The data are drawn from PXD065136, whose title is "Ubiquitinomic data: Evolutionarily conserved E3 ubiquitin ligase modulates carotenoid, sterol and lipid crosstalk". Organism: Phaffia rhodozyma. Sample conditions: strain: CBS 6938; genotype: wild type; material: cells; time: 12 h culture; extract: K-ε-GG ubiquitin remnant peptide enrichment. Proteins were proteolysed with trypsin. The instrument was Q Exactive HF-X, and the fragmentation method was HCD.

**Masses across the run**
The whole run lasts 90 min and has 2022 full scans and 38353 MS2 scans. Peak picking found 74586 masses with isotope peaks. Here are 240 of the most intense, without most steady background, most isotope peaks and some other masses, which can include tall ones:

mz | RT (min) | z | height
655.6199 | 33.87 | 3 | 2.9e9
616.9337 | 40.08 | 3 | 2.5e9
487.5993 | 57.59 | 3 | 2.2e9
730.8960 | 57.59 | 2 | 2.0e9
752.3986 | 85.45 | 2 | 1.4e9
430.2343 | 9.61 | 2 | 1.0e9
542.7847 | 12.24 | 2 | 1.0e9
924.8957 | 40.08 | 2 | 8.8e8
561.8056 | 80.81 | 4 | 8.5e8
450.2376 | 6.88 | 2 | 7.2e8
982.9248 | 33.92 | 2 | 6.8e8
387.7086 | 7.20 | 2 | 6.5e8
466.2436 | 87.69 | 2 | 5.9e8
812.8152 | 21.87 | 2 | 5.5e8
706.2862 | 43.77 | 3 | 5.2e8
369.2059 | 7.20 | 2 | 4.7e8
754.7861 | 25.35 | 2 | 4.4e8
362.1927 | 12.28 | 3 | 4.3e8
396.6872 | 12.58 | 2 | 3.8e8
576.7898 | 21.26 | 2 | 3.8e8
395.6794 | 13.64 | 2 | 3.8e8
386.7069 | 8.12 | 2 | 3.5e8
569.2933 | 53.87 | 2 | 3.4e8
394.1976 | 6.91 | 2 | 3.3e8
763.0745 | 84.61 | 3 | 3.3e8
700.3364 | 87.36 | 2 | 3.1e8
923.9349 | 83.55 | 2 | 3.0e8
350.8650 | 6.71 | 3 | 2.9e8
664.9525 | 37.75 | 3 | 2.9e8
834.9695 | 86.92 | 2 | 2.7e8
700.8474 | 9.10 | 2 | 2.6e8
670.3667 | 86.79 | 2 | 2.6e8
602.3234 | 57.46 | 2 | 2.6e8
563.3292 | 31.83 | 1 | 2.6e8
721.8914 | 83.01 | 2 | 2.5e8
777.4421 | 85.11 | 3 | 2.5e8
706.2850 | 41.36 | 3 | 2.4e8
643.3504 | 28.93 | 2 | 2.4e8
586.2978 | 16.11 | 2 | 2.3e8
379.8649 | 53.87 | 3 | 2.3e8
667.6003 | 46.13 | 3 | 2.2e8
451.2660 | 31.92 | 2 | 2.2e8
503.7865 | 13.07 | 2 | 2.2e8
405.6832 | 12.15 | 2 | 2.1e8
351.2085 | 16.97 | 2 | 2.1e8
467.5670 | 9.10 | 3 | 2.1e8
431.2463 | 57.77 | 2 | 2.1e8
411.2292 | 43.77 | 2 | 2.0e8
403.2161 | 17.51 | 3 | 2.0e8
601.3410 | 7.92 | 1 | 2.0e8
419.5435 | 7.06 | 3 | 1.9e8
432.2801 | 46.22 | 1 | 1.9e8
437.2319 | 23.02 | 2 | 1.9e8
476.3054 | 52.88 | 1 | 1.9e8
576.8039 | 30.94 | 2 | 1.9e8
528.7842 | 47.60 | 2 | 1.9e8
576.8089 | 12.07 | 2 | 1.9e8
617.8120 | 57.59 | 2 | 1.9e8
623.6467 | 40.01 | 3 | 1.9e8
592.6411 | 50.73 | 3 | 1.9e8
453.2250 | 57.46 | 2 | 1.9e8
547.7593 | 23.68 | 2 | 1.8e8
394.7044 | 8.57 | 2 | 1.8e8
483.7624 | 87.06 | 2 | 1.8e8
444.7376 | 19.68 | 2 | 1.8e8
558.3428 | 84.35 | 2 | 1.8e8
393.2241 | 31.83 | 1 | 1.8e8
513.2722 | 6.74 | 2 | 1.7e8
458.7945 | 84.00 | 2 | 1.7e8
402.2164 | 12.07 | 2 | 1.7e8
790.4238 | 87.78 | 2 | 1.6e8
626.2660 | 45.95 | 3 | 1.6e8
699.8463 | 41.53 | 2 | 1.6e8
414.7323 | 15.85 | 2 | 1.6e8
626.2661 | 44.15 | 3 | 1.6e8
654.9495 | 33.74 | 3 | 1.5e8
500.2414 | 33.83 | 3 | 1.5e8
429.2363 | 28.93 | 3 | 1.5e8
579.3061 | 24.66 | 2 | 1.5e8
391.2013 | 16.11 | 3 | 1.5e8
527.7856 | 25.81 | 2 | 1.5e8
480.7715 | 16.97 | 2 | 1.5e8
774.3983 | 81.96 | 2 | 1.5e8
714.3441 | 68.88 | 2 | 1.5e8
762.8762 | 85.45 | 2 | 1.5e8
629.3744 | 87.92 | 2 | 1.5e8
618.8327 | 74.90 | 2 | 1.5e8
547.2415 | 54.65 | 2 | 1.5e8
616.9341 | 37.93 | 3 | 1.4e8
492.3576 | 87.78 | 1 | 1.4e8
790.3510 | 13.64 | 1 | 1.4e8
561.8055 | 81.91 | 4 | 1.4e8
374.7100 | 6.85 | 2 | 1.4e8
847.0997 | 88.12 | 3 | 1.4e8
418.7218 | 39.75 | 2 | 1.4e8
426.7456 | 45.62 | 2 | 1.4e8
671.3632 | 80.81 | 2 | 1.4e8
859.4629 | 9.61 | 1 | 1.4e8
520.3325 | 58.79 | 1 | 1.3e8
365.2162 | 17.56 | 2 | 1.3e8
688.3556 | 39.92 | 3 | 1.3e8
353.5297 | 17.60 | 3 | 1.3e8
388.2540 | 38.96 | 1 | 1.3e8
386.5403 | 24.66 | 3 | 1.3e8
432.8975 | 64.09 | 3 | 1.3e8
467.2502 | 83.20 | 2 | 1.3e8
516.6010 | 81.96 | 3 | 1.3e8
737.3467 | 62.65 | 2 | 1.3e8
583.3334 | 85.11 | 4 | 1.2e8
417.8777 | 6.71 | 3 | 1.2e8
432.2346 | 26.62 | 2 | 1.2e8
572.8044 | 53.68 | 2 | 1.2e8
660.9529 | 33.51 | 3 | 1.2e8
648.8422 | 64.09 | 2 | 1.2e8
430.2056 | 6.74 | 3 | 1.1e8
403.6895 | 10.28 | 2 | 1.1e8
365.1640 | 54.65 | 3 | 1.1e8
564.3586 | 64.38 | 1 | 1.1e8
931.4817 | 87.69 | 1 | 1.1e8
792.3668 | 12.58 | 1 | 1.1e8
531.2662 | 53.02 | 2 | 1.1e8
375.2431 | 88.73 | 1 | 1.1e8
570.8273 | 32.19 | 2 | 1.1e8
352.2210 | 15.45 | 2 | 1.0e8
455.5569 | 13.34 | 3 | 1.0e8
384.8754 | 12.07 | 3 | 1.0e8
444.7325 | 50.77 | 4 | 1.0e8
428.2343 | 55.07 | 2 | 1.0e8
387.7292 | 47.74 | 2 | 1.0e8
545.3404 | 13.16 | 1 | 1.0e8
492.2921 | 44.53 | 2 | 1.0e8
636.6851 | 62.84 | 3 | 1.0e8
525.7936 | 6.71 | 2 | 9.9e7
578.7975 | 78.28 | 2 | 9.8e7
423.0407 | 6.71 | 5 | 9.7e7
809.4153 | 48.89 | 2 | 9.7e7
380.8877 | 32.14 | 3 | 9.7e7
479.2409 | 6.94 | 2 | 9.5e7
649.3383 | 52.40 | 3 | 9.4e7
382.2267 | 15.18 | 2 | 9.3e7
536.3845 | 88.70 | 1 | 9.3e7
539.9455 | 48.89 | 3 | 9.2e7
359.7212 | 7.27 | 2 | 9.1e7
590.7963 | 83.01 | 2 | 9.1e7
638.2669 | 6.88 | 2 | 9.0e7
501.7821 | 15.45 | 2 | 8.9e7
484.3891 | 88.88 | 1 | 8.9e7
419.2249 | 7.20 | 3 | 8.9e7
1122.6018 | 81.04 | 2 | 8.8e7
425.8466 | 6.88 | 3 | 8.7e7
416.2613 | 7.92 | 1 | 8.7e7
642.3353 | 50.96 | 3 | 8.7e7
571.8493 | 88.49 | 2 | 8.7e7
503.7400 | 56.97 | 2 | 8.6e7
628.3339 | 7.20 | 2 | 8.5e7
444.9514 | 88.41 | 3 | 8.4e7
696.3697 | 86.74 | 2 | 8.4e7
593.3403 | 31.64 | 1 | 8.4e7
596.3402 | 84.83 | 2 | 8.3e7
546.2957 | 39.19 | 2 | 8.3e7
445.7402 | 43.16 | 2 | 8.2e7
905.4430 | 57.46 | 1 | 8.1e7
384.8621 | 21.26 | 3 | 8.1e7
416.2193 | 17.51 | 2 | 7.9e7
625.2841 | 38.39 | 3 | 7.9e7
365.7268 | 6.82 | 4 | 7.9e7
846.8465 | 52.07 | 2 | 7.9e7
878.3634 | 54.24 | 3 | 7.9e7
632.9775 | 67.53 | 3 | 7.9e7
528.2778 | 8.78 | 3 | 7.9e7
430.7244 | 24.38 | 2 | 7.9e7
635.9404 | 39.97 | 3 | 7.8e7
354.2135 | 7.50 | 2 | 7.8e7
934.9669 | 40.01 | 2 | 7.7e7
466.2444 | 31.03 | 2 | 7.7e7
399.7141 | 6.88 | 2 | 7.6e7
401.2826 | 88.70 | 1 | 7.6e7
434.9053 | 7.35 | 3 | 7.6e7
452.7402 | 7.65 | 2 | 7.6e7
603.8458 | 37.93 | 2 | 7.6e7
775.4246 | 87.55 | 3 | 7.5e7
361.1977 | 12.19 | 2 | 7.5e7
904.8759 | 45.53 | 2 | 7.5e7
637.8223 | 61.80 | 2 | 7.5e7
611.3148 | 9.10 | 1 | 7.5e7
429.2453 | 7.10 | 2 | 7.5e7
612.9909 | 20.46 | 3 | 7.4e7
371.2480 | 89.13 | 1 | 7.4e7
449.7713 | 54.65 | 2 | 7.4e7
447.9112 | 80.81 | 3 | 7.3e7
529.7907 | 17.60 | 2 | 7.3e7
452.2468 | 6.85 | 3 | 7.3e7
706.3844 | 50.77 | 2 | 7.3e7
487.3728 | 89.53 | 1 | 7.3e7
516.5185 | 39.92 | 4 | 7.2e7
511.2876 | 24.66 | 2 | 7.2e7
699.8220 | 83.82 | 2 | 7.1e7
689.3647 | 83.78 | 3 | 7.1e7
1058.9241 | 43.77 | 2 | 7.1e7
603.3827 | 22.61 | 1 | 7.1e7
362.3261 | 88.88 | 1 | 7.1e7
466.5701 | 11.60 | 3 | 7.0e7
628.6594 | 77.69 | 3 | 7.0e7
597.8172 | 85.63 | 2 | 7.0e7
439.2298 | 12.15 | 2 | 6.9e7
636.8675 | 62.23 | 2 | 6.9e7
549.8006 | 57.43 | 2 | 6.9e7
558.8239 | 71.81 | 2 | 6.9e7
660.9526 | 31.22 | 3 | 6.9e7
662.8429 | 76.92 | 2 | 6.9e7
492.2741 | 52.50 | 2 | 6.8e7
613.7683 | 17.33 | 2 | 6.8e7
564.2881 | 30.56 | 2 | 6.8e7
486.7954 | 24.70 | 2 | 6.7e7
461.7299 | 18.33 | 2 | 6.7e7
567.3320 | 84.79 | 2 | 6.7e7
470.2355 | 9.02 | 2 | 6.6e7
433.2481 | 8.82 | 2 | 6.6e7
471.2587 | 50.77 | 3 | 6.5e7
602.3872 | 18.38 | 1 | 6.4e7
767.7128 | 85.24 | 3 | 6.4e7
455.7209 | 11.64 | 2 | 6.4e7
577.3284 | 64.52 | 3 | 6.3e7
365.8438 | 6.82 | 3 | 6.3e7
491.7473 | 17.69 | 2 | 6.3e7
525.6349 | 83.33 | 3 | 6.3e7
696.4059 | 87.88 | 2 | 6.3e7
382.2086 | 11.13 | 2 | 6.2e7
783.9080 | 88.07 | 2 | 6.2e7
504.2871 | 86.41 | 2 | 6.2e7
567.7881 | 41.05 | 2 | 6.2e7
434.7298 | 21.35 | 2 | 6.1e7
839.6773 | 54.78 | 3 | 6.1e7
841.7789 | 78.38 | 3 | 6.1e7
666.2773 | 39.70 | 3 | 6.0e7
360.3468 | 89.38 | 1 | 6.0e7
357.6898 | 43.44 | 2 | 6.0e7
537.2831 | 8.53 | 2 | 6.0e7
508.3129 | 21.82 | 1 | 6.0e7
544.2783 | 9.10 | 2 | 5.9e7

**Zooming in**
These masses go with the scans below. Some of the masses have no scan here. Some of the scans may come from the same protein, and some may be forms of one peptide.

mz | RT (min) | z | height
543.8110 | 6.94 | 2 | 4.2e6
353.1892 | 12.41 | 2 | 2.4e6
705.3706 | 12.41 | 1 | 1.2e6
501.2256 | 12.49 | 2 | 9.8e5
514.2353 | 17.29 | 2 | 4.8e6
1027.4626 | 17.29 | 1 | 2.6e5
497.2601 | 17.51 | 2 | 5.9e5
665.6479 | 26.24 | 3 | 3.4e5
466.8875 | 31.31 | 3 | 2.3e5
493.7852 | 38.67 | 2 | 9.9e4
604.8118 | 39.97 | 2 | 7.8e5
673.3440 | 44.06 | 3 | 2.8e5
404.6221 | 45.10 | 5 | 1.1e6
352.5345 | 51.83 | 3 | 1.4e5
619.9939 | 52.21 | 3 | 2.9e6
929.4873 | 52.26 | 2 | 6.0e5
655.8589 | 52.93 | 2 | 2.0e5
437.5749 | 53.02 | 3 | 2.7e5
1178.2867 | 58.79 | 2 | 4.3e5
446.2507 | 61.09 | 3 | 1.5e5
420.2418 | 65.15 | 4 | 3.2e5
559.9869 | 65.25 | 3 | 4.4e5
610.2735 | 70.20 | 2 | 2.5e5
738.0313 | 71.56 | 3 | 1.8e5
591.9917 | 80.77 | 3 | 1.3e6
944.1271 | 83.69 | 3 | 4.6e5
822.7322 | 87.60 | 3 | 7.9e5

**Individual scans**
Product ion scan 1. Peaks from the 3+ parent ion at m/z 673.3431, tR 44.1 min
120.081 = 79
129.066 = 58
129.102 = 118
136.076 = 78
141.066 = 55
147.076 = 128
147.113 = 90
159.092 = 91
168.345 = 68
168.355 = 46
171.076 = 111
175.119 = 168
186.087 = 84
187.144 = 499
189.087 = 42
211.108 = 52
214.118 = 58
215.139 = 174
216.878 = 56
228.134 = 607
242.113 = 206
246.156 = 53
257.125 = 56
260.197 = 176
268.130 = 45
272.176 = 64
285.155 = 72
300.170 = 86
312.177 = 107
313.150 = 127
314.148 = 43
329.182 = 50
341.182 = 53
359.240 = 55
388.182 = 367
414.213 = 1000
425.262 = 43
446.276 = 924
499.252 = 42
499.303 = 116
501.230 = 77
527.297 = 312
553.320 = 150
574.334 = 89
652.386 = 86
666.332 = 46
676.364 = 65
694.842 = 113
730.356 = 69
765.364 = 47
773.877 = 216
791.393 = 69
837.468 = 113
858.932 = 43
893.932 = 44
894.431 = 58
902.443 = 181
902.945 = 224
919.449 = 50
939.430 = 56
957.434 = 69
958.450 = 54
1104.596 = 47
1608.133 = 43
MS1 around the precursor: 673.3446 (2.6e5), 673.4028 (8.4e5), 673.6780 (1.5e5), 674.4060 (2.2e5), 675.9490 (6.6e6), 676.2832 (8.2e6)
Peaks accounted for:
y1 175.12
y2 312.18
y3 425.26
y5 676.36
y6 791.39
y7 919.45
y11^2 666.33
y12^2 694.84
y13^2 730.36
y14^2 773.88
y16^2 858.93
y17^2 902.44
b2 215.14
y14-NH3^2 765.36
y17-NH3^2 893.93
b4-H2O 341.18
a2 187.14
int(AGG) 186.09
int(AGGQ) 314.15
int(GISA) 329.18
y17-NH3^2 M+1 894.43
y17^2 M+1 902.95
Ranking:
  TLSGISAGGQNLQDNHIHR (firm, 99%)

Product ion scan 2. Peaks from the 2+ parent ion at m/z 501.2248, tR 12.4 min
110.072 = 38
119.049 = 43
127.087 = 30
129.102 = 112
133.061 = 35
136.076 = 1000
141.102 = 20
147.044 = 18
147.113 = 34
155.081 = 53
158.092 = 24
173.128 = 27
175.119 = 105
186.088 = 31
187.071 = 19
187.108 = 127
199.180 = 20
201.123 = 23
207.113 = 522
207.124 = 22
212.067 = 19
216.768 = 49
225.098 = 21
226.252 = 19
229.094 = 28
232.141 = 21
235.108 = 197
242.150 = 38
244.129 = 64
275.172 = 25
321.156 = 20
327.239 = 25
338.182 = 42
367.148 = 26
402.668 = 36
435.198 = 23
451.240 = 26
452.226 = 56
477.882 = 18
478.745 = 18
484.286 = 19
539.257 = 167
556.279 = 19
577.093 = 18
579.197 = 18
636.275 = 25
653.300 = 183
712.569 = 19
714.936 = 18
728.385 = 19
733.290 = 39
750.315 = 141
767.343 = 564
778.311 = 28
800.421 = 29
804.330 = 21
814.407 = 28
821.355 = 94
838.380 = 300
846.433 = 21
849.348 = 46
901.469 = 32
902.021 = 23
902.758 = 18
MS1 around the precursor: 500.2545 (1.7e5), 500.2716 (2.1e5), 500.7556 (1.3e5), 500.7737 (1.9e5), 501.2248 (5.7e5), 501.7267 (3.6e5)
Peaks accounted for:
y1 175.12
y2 338.18
y3 452.23
y4 539.26
y5 653.30
y6 767.34
y7 838.38
b2 235.11
y1-NH3 158.09
y3-NH3 435.20
y5-NH3 636.28
y6-NH3 750.32
y7-NH3 821.36
a2 207.11
a3 321.16
int(AN) 186.09
int(NN) 229.09
imm(Y) 136.08
Ranking:
  YANNSNYR (firm, 99%)

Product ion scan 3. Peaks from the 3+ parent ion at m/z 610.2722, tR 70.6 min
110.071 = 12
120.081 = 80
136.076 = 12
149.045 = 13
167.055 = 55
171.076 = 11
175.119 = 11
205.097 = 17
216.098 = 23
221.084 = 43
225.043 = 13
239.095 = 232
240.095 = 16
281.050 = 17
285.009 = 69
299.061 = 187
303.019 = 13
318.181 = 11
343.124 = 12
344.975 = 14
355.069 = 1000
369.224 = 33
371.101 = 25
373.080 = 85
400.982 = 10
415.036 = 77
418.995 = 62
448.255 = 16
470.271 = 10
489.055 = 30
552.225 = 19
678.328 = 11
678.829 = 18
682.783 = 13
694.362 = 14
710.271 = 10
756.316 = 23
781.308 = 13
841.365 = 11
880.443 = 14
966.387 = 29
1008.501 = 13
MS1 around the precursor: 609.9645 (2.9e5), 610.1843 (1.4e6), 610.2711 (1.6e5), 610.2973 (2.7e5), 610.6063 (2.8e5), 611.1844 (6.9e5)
Peaks accounted for:
y1 175.12
y6 710.27
y7 781.31
y9 966.39
y10^2 552.23
y12^2 682.78
y13^2 756.32
y15^2 841.37
b2 205.10
b3 318.18
imm(H) 110.07
imm(F) 120.08
Ranking:
  FGIFFNHGQAC[+57.0215]C[+57.0215]AGSR (good, 90%)

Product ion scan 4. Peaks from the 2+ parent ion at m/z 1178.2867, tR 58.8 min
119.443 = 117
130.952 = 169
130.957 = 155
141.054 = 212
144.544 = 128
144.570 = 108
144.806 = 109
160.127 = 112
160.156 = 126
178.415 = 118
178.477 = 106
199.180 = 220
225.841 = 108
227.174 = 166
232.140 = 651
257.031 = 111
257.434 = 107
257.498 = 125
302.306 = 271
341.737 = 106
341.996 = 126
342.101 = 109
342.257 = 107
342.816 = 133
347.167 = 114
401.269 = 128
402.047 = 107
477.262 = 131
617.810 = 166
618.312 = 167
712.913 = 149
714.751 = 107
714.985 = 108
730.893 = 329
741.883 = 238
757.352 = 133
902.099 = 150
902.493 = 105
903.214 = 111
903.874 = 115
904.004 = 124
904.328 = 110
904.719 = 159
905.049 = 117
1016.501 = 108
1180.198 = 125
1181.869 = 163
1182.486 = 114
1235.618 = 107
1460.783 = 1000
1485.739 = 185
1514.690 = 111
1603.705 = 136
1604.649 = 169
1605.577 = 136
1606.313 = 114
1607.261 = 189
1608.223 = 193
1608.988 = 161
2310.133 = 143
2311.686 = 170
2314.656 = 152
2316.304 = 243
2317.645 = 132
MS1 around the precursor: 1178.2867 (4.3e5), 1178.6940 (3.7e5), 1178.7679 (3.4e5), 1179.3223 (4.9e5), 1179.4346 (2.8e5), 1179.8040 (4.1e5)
Peaks accounted for: no assignments
Ranking: no confident match

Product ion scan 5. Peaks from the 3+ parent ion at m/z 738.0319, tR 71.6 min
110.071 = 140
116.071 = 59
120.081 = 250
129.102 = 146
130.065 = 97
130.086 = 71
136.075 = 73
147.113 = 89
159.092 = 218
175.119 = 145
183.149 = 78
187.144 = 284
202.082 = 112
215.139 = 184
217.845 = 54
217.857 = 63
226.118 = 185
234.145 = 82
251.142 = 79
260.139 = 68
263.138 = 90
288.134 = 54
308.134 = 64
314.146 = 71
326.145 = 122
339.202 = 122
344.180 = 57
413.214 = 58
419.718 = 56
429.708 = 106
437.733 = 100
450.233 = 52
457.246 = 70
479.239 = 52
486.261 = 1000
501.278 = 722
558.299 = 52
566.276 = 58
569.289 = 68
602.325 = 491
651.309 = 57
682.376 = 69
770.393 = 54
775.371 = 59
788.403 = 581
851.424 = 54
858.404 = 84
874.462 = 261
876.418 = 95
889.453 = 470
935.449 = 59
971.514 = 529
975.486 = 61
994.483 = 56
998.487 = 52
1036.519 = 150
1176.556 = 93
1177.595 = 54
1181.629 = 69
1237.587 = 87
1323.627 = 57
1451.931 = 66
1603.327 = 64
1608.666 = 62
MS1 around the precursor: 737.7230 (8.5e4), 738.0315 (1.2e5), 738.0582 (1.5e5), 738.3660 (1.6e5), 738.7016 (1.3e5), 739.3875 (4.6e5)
Peaks accounted for:
y1 175.12
y4 501.28
y4^2 251.14
y5 602.33
y6 788.40
y7 889.45
y8 1036.52
y10 1237.59
b3 326.15
b8 775.37
b9 876.42
b10 975.49
b12 1176.56
b13 1323.63
y6-H2O 770.39
y17-NH3^2 935.45
b3-H2O 308.13
b9-H2O 858.40
b9-H2O^2 429.71
b10-H2O^2 479.24
int(SN) 202.08
int(TW-CO) 260.14
int(TW) 288.13
int(PPGPT) 450.23
imm(H) 110.07
imm(F) 120.08
imm(W) 159.09
Ranking:
  TSHPPGPTTVSNFTWTPTQR (firm, 99%)

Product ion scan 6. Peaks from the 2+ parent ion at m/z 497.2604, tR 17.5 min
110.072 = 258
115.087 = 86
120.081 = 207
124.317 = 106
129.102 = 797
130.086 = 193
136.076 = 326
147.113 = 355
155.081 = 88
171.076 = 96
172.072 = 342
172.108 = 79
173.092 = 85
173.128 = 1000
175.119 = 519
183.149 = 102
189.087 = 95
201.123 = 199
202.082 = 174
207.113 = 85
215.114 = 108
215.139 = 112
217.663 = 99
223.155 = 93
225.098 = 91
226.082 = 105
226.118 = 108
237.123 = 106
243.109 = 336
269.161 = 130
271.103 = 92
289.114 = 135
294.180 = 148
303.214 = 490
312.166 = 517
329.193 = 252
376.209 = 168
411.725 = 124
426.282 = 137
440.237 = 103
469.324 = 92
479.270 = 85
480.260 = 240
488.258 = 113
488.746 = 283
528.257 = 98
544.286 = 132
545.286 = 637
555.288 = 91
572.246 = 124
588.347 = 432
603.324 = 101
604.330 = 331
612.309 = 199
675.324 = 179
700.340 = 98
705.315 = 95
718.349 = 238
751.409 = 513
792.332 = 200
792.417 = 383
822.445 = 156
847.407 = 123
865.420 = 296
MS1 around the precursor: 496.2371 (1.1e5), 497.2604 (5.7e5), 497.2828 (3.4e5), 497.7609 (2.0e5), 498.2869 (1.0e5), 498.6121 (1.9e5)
Peaks accounted for:
y1 147.11
y2 294.18
y5 603.32
y6 718.35
y7 865.42
b4 528.26
b6 700.34
b7 847.41
y1-H2O 129.10
y1-NH3 130.09
parent-H2O^2 488.26
parent-NH3^2 488.75
imm(H) 110.07
imm(F) 120.08
Ranking:
  KFDHTAFK (good, 90%)
Further peaks fit a co-eluting peptide: NGAYGLDKR, charge 2, m/z 497.26; its peaks: b2 172.07, y1 175.12, b3 243.11, y2 303.21, y5 588.35, y6 751.41, y7 822.45

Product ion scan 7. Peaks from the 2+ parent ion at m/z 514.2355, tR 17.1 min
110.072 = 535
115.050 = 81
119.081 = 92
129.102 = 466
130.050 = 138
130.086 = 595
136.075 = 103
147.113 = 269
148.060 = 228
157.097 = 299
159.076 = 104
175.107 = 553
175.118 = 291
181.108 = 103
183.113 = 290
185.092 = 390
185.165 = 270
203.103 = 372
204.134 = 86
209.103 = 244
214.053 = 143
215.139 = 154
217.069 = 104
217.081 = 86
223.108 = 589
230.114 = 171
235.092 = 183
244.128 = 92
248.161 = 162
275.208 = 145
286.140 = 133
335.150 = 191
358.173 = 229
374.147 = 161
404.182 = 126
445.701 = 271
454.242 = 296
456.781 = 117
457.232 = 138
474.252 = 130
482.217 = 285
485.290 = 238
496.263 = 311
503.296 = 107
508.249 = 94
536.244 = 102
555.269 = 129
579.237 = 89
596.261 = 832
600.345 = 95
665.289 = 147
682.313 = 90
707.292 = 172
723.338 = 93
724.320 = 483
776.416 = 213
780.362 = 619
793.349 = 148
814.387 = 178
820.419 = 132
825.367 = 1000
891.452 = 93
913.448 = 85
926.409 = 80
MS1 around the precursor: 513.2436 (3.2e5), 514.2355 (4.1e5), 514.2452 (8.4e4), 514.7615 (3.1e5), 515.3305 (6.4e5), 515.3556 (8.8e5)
Peaks accounted for:
y1 175.12
y2 335.15
y3 482.22
y4 596.26
y5 724.32
y6 825.37
y7 926.41
b2 203.10
y4-NH3 579.24
y5-NH3 707.29
y6-H2O^2 404.18
b2-H2O 185.09
b3-H2O 286.14
a2 175.11
Ranking:
  TTTQNFC[+57.0215]R (firm, 99%)

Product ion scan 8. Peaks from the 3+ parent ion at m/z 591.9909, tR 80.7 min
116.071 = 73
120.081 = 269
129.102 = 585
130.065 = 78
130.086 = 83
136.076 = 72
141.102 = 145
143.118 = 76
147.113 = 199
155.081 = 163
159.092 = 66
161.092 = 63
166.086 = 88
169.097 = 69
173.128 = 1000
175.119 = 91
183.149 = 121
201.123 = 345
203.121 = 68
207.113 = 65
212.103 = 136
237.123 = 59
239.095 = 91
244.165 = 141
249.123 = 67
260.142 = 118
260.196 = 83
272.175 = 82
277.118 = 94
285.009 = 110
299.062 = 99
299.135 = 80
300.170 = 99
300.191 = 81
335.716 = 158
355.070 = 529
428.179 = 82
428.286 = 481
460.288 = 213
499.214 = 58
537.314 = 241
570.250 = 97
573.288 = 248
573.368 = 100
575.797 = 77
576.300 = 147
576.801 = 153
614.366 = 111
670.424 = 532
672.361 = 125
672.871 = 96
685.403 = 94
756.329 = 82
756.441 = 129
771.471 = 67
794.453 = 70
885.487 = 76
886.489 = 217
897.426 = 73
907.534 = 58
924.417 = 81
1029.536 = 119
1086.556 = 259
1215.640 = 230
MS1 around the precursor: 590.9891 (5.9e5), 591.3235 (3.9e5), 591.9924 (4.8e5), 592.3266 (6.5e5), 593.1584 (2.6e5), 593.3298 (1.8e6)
Peaks accounted for:
y1 175.12
y4 460.29
y5 573.37
y6 670.42
y6^2 335.72
y7 771.47
y11 1215.64
b2 201.12
b3 300.19
y8-NH3 885.49
a2 173.13
Ranking:
  TVVMKPSEMTPLTALR (firm, 99%)

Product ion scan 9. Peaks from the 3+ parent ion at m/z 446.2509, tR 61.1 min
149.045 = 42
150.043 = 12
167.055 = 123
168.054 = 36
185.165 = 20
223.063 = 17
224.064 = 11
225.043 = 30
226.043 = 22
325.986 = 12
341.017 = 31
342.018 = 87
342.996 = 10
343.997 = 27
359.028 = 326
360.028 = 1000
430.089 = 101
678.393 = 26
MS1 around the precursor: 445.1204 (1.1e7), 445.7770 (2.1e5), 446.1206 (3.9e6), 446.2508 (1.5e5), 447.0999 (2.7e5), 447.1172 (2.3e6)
Peaks accounted for: no assignments
Ranking:
  VPTPEGHAFILR (tentative, 60%)

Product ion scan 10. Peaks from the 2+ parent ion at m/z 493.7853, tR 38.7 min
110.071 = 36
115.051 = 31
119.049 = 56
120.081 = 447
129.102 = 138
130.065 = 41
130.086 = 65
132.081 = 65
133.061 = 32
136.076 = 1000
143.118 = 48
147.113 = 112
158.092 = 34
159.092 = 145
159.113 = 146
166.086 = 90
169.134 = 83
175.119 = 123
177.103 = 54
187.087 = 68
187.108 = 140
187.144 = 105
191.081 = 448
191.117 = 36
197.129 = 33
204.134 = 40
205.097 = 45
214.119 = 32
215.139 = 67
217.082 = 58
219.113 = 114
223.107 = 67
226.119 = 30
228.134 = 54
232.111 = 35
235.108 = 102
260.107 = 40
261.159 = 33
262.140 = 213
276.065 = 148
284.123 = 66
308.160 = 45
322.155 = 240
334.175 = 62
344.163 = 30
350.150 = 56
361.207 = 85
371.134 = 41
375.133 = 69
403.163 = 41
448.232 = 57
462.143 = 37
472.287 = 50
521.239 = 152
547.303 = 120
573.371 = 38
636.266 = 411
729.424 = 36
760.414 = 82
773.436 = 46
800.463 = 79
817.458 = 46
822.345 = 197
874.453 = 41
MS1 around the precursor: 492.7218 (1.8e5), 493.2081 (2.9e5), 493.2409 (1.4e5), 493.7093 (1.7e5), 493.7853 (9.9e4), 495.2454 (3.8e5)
Peaks accounted for:
y1 175.12
y4 472.29
y7 729.42
y8 800.46
b2 187.11
y1-NH3 158.09
a2 159.11
Ranking:
  SVASGLPVTR (tentative, 55%)
Further peaks fit a co-eluting peptide: YWDC[+57.0215]VDK, charge 2, m/z 493.21; its peaks: y1 147.11, y2 262.14, b2 350.15, y3 361.21, y4 521.24, y5 636.27, y6 822.35

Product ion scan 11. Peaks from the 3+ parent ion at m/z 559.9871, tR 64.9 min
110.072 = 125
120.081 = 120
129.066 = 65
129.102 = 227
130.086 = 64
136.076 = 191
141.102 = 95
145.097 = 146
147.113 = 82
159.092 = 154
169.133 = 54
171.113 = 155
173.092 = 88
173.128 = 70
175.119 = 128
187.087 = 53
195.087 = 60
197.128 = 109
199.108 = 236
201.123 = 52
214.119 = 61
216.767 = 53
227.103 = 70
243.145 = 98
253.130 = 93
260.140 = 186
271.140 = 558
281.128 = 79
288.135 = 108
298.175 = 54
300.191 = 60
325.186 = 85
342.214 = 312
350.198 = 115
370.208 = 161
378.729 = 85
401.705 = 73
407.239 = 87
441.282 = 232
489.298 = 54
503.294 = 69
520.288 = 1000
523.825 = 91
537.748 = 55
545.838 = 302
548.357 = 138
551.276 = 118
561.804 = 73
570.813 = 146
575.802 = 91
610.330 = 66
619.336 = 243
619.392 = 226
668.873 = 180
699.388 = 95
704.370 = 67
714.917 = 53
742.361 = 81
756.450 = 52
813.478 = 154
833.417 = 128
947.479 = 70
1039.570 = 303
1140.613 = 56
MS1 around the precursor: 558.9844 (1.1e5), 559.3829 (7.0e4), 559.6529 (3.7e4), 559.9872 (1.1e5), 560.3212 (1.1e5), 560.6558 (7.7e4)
Peaks accounted for:
y1 175.12
y4 548.36
y5 619.39
y6 756.45
y6^2 378.73
y7 813.48
y7^2 407.24
y9 1039.57
y9^2 520.29
y10 1140.61
y10^2 570.81
y11^2 619.34
y12^2 668.87
b2 342.21
b3 441.28
y10-H2O^2 561.80
y11-H2O^2 610.33
b2-NH3 325.19
int(VP-CO) 169.13
int(PT-CO) 171.11
int(GH) 195.09
int(VP) 197.13
int(PT) 199.11
int(PE) 227.10
int(VPT) 298.18
imm(H) 110.07
imm(F) 120.08
Ranking:
  VK[+114.0429]VPTPEGHAFILR (firm, 99%)

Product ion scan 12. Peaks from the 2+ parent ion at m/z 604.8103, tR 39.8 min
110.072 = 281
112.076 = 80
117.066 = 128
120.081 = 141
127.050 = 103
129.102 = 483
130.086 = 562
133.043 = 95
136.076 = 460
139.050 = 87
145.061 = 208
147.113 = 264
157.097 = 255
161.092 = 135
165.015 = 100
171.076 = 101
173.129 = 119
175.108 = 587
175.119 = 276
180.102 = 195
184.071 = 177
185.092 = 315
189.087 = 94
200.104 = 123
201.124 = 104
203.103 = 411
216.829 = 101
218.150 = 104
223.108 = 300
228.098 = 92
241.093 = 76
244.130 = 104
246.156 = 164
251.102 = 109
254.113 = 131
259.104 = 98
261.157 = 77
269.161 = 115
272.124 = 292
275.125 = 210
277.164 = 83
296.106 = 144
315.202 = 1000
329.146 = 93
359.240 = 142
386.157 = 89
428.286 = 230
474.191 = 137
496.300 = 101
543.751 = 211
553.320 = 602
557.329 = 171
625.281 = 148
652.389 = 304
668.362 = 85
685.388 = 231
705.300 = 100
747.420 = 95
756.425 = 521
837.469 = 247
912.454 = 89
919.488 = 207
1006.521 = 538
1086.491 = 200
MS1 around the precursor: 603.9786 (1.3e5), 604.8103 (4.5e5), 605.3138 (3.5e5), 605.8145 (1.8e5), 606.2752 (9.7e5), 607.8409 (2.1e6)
Peaks accounted for:
y1 147.11
y2 218.15
y3 315.20
y4 428.29
y5 557.33
y6 685.39
y7 756.43
y8 919.49
y9 1006.52
b2 203.10
y1-H2O 129.10
y1-NH3 130.09
y2-NH3 201.12
y6-NH3 668.36
b2-H2O 185.09
b3-H2O 272.12
a2 175.11
int(TS-CO) 161.09
int(TS-H2O) 171.08
int(TS) 189.09
int(AQ) 200.10
int(SY-CO) 223.11
int(SY) 251.10
int(AQE) 329.15
imm(Y) 136.08
Ranking:
  TTSYAQELPAK (firm, 99%)

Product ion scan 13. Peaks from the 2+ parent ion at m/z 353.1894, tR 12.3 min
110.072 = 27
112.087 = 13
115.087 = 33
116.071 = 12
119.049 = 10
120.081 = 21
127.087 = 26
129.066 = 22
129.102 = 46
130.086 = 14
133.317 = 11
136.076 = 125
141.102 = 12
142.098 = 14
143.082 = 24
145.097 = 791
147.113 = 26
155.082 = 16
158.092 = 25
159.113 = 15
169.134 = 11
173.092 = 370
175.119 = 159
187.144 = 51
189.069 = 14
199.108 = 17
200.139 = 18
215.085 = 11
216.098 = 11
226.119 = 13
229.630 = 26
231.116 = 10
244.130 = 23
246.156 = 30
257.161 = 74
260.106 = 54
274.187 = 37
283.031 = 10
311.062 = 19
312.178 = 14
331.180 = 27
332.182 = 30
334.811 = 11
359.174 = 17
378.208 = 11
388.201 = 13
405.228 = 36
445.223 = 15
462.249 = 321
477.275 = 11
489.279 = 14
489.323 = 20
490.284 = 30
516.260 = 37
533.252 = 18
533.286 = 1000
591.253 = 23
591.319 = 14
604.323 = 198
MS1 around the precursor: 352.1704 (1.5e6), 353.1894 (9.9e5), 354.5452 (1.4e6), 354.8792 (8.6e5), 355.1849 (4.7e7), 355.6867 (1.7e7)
Peaks accounted for:
y1 175.12
y2 274.19
y3 405.23
y4 462.25
y5 533.29
y6 604.32
b2 173.09
b3 244.13
y1-NH3 158.09
y2-NH3 257.16
y3-NH3 388.20
y4-NH3 445.22
y5-NH3 516.26
b2-H2O 155.08
b3-H2O 226.12
a2 145.10
int(AA-CO) 115.09
int(AG) 129.07
int(AA) 143.08
int(GM) 189.07
int(MV) 231.12
int(AGM) 260.11
int(AGMV) 359.17
imm(R-NH3) 112.09
Ranking:
  TAAGMVR (firm, 99%)

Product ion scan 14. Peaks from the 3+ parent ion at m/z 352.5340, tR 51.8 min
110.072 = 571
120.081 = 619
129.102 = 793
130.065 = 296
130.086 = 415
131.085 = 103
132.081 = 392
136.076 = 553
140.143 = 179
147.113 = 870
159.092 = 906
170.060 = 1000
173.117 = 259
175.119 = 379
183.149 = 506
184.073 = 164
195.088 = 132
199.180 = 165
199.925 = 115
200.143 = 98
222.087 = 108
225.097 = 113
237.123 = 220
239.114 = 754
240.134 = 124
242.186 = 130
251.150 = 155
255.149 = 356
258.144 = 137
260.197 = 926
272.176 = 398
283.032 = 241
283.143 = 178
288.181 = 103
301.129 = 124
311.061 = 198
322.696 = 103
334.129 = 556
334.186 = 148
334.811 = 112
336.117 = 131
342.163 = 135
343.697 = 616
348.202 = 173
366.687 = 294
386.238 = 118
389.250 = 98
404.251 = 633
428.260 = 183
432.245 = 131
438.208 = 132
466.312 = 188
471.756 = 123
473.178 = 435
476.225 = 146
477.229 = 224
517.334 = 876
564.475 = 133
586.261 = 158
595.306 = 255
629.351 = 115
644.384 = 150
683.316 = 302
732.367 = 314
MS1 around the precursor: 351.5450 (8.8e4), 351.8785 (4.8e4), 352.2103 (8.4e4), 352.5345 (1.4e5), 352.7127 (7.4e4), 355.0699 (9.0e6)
Peaks accounted for:
y1 147.11
y2 260.20
y4 432.25
y5 595.31
y6 732.37
y6^2 366.69
y8^2 471.76
y1-H2O 129.10
y1-NH3 130.09
y2-H2O 242.19
a2 183.15
int(YGD) 336.12
int(PLH) 348.20
int(HYGD) 473.18
int(PLHYGD) 683.32
imm(H) 110.07
imm(Y) 136.08
Ranking:
  LPLHYGDLK (firm, 99%)

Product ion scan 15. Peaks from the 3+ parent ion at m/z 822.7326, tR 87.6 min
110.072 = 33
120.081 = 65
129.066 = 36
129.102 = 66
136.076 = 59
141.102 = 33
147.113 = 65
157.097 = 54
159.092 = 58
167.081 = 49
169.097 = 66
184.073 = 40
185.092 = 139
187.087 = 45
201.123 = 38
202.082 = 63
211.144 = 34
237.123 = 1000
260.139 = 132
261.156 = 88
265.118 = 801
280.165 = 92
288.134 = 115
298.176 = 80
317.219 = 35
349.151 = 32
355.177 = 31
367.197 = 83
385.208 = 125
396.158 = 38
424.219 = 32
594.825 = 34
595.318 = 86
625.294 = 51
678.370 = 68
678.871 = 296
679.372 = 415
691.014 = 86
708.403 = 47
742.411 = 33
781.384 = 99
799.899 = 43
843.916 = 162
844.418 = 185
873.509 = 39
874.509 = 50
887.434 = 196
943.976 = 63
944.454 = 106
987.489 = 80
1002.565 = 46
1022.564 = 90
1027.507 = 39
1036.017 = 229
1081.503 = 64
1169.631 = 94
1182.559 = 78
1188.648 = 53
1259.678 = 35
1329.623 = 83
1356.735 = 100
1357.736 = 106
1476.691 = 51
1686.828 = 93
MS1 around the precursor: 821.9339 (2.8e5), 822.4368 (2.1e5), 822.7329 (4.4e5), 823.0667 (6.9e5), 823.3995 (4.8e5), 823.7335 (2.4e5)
Peaks accounted for:
y1 147.11
y2 261.16
y3 424.22
y5 625.29
y7 781.38
y8 944.45
y9 1081.50
y10 1182.56
y11 1329.62
y12 1476.69
y14 1686.83
y14^2 843.92
y15^2 887.43
y16^2 943.98
y17^2 987.49
y18^2 1036.02
y18^3 691.01
b2 265.12
b3 396.16
y1-H2O 129.10
y18-NH3^2 1027.51
a2 237.12
int(GV) 157.10
int(PS-H2O) 167.08
int(NS-H2O) 184.07
int(PS) 185.09
int(SI) 201.12
int(NS) 202.08
int(PL) 211.14
int(PSI-H2O) 280.17
int(PSI) 298.18
int(PSIS) 385.21
imm(H) 110.07
imm(F) 120.08
imm(Y) 136.08
y14^2 M+1 844.42
Ranking:
  TYMPSISPLFFTHYGVNSYNK (firm, 99%)

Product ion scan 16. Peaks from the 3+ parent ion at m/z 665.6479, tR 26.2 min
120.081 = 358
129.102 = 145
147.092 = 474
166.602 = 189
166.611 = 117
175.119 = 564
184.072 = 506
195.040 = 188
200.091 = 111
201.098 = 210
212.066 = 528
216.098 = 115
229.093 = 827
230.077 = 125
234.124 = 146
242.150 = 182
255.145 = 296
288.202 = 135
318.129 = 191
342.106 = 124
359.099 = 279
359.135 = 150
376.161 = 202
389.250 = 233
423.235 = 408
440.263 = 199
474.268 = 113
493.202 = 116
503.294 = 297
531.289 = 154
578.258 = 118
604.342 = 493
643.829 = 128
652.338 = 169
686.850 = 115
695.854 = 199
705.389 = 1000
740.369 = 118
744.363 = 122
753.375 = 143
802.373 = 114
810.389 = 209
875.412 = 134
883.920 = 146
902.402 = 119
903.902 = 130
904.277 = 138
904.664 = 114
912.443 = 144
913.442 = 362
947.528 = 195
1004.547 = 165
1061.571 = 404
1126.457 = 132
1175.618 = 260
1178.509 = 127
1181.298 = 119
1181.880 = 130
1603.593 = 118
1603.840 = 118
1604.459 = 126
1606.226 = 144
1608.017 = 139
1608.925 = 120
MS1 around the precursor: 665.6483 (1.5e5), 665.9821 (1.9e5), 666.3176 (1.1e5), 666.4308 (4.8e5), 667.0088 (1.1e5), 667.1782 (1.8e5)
Peaks accounted for:
y1 175.12
y2 288.20
y3 389.25
y4 503.29
y5 604.34
y6 705.39
y7 947.53
y7^2 474.27
y8 1004.55
y9 1061.57
y9^2 531.29
y10 1175.62
y12^2 652.34
y13^2 695.85
y15^2 810.39
y16^2 883.92
b2 229.09
b3 376.16
y12-NH3^2 643.83
y13-H2O^2 686.85
y14-NH3^2 744.36
y16-NH3^2 875.41
b2-NH3 212.07
b3-NH3 359.14
b17-NH3^2 902.40
a2 201.10
int(TN) 216.10
int(DN) 230.08
imm(F) 120.08
Ranking:
  NNFDNSGANGGK[+114.0429]TTNTIR (firm, 99%)

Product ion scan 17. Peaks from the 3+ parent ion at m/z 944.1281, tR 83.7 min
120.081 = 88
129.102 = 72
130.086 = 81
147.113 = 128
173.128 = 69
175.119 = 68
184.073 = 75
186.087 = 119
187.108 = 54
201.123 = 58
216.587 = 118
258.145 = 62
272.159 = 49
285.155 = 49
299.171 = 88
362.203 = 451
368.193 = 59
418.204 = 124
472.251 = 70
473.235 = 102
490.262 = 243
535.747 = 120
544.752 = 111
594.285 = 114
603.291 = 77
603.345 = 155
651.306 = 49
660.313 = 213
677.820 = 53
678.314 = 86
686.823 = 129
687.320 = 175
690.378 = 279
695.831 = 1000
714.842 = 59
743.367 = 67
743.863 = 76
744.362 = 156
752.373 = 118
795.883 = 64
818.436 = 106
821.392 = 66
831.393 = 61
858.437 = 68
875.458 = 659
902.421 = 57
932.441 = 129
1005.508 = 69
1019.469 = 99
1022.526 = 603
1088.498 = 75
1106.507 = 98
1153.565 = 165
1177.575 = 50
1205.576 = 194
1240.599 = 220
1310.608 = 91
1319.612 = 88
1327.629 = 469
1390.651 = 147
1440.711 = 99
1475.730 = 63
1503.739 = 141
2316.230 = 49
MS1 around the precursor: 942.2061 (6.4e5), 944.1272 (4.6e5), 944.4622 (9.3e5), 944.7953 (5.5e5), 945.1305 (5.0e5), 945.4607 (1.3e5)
Peaks accounted for:
y1 147.11
y3 362.20
y4 490.26
y5 603.35
y6 690.38
y7 818.44
y8 875.46
y9 1022.53
y10 1153.57
y11 1240.60
y12 1327.63
y13 1440.71
b4 418.20
b7 744.36
b8 831.39
b9 932.44
b10 1019.47
b11 1106.51
b12 1205.58
b12^2 603.29
b13 1319.61
b13^2 660.31
b14 1390.65
b14^2 695.83
b15 1503.74
b15^2 752.37
b16^2 795.88
y1-H2O 129.10
y1-NH3 130.09
y2-NH3 258.15
y4-H2O 472.25
y4-NH3 473.24
y8-NH3 858.44
y9-NH3 1005.51
y12-NH3 1310.61
b11-H2O 1088.50
b11-H2O^2 544.75
b12-H2O^2 594.29
b13-H2O^2 651.31
b14-H2O^2 686.82
b14-NH3^2 687.32
b15-H2O^2 743.37
b15-NH3^2 743.86
a12 1177.58
int(IS-CO) 173.13
int(NA) 186.09
int(SV) 187.11
int(IS) 201.12
int(AIS) 272.16
int(VNA) 285.16
int(NAI) 299.17
imm(F) 120.08
Ranking:
  SSSRPTQSTSSVNAISSMFGQSLQSQK (firm, 99%)

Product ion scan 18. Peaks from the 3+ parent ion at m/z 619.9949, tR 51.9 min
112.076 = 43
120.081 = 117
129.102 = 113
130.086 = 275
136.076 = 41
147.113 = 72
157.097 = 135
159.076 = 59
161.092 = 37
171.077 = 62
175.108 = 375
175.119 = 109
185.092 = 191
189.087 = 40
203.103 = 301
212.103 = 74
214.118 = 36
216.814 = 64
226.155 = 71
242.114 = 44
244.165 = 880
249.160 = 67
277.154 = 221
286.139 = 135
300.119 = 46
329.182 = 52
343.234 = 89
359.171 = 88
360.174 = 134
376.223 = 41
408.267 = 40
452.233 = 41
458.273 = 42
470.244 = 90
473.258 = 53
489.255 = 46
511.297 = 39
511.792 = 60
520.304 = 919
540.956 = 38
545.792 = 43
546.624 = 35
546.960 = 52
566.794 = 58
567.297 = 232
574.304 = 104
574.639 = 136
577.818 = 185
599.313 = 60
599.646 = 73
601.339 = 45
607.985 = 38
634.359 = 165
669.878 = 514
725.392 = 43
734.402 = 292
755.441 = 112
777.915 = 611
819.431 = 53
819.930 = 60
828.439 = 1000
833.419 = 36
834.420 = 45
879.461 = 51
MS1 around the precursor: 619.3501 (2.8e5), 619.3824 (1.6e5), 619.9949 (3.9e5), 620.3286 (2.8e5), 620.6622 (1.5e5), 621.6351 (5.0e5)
Peaks accounted for:
y1 175.12
y4 458.27
y7 755.44
y9^2 520.30
y10^2 577.82
y11^2 634.36
y12^2 669.88
y13^2 734.40
y14^2 777.92
y15^2 828.44
b2 203.10
y9-H2O^2 511.30
y9-NH3^2 511.79
y13-H2O^2 725.39
y15-H2O^2 819.43
y15-NH3^2 819.93
b2-H2O 185.09
b3-H2O 286.14
b16-H2O^2 833.42
a2 175.11
int(TS-CO) 161.09
int(TS-H2O) 171.08
int(TS) 189.09
Ranking:
  TTTSEAIDQRPSLPVSR (firm, 99%)

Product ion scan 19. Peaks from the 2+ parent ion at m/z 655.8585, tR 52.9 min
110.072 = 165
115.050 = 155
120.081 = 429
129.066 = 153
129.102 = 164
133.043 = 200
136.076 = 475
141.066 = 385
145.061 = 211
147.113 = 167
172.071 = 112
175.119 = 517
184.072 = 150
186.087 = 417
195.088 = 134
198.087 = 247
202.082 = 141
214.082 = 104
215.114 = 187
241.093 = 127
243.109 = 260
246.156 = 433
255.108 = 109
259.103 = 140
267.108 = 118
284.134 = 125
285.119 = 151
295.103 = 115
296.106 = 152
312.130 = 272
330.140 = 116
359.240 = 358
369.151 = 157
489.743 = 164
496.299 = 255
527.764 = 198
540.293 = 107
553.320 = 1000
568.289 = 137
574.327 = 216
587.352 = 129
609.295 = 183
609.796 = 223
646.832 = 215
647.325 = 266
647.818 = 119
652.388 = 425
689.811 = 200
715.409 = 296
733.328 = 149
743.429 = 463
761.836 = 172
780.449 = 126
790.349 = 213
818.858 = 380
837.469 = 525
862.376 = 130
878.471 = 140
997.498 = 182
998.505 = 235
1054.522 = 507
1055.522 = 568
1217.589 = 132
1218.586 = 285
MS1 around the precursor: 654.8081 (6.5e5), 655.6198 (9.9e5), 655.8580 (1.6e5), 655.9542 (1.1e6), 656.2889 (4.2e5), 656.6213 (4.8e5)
Peaks accounted for:
y1 147.11
y7 743.43
y11^2 574.33
b5 568.29
y1-H2O 129.10
b2-H2O 243.11
b6-H2O 647.33
a5 540.29
imm(H) 110.07
imm(Y) 136.08
Ranking:
  YPGHIPLTGVEK (good, 90%)
Further peaks fit a co-eluting peptide: GGAGSGGGSC[+57.0215]YGC[+57.0215]GQVGHLAR, charge 3, m/z 655.62; its peaks: b2 115.05, y1 175.12, b3 186.09, y2 246.16, b5 330.14, y3 359.24, y4 496.30, y5 553.32, y6 652.39, y7 780.45, y8 837.47, y9 997.50, y10 1054.52, y11 1217.59

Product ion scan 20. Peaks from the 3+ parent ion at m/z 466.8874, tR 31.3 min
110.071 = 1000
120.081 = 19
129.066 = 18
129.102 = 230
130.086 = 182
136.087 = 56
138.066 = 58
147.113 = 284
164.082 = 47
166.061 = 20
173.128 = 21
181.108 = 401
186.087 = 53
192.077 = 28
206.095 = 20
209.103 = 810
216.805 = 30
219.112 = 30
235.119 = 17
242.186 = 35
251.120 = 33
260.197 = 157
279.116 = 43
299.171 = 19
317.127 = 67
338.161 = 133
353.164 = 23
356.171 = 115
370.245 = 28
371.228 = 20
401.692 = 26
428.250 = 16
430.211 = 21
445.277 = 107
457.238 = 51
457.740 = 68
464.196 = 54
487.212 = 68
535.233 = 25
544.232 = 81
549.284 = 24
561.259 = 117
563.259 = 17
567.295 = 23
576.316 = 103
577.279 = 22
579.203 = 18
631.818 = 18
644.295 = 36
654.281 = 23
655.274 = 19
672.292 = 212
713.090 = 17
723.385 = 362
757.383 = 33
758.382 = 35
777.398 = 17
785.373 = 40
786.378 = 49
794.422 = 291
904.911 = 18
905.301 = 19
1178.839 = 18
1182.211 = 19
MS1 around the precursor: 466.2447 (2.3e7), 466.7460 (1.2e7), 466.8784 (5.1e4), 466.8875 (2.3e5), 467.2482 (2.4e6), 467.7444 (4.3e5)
Peaks accounted for: no assignments
Ranking: unassigned
Seems to contain ions of: HAFMGQLK, charge 2, m/z 466.24; its peaks: y1 147.11, b2 209.10, y2 260.20, b3 356.17, y4 445.28, b4 487.21, b5 544.23, y5 576.32, b6 672.29, y6 723.39, b7 785.37, y7 794.42

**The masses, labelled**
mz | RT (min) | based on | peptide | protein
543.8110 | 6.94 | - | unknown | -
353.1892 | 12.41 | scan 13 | TAAGMVR | Cytochrome oxidase biogenesis protein (A0A0F7SQQ9)
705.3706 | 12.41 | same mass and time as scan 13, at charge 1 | TAAGMVR | Cytochrome oxidase biogenesis protein (A0A0F7SQQ9)
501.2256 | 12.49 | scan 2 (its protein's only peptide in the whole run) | YANNSNYR | Mago nashi (A0A0F7SVT4) (rests on one peptide)
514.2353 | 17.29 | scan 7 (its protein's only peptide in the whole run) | TTTQNFC[+57.0215]R | RNA polymerase II transcription factor B subunit 2 (A0A0F7SUA4) (rests on one peptide)
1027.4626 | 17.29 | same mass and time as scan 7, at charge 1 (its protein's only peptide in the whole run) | TTTQNFC[+57.0215]R | RNA polymerase II transcription factor B subunit 2 (A0A0F7SUA4) (rests on one peptide)
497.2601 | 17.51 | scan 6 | KFDHTAFK | Aldehyde dehydrogenase (A0A0F7SJ37)
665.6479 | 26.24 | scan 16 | NNFDNSGANGGK[+114.0429]TTNTIR | Transcription regulator HTH, APSES-type DNA-binding domain (A0A0F7SRB8)
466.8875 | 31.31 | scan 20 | unknown | -
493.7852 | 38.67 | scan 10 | SVASGLPVTR (uncertain) | non-specific serine/threonine protein kinase (A0A0F7SVL8), if the peptide is right
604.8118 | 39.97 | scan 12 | TTSYAQELPAK | Exosome 3'-5' exoribonuclease complex, subunit PM/SCL-100 (Rrp6) (A0A0F7SGG9)
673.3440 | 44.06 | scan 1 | TLSGISAGGQNLQDNHIHR | non-specific serine/threonine protein kinase (A0A0F7SVL8)
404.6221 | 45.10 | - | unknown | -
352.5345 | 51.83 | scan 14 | LPLHYGDLK | Cytochrome oxidase biogenesis protein (A0A0F7SQQ9)
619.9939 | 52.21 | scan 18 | TTTSEAIDQRPSLPVSR | Transcription regulator HTH, APSES-type DNA-binding domain (A0A0F7SRB8)
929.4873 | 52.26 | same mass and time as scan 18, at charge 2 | TTTSEAIDQRPSLPVSR | Transcription regulator HTH, APSES-type DNA-binding domain (A0A0F7SRB8)
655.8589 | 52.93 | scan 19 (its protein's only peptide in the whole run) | YPGHIPLTGVEK | COQ4 (rests on one peptide)
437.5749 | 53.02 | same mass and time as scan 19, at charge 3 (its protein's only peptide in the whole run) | YPGHIPLTGVEK | COQ4 (rests on one peptide)
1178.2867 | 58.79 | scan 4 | unknown | -
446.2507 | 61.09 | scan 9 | VPTPEGHAFILR (uncertain) | Transcription regulator HTH, APSES-type DNA-binding domain (A0A0F7SRB8), if the peptide is right
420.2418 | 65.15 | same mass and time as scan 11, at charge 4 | VK[+114.0429]VPTPEGHAFILR | Transcription regulator HTH, APSES-type DNA-binding domain (A0A0F7SRB8)
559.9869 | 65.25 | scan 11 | VK[+114.0429]VPTPEGHAFILR | Transcription regulator HTH, APSES-type DNA-binding domain (A0A0F7SRB8)
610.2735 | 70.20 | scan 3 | FGIFFNHGQAC[+57.0215]C[+57.0215]AGSR | Aldehyde dehydrogenase (A0A0F7SJ37)
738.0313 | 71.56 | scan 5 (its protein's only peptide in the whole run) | TSHPPGPTTVSNFTWTPTQR | Uncharacterized protein (A0A0F7SPE0) (rests on one peptide)
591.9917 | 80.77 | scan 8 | TVVMKPSEMTPLTALR | Aldehyde dehydrogenase (A0A0F7SJ37)
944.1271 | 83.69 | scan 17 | SSSRPTQSTSSVNAISSMFGQSLQSQK | Exosome 3'-5' exoribonuclease complex, subunit PM/SCL-100 (Rrp6) (A0A0F7SGG9)
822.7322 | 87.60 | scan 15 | TYMPSISPLFFTHYGVNSYNK | Glycoside hydrolase, family 71 (A0A0F7SEL0)

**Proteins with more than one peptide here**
- Scans 3, 6 and 8: 3 peptides of Aldehyde dehydrogenase (A0A0F7SJ37, Phaffia rhodozyma). These scans cover residues 8-15, 189-204 and 293-308 of its 502 residues.
- Scans 11, 16 and 18: 3 peptides of Transcription regulator HTH, APSES-type DNA-binding domain (A0A0F7SRB8, Phaffia rhodozyma). These scans cover residues 4-20, 52-65 and 99-116 of its 401 residues. Scan 9 may belong here too.
- Scans 12 and 17: 2 peptides of Exosome 3'-5' exoribonuclease complex, subunit PM/SCL-100 (Rrp6) (A0A0F7SGG9, Phaffia rhodozyma). These scans cover residues 22-32 and 681-707 of its 907 residues.
- Scans 13 and 14: 2 peptides of Cytochrome oxidase biogenesis protein (A0A0F7SQQ9, Phaffia rhodozyma). These scans cover residues 116-124 and 177-183 of its 552 residues.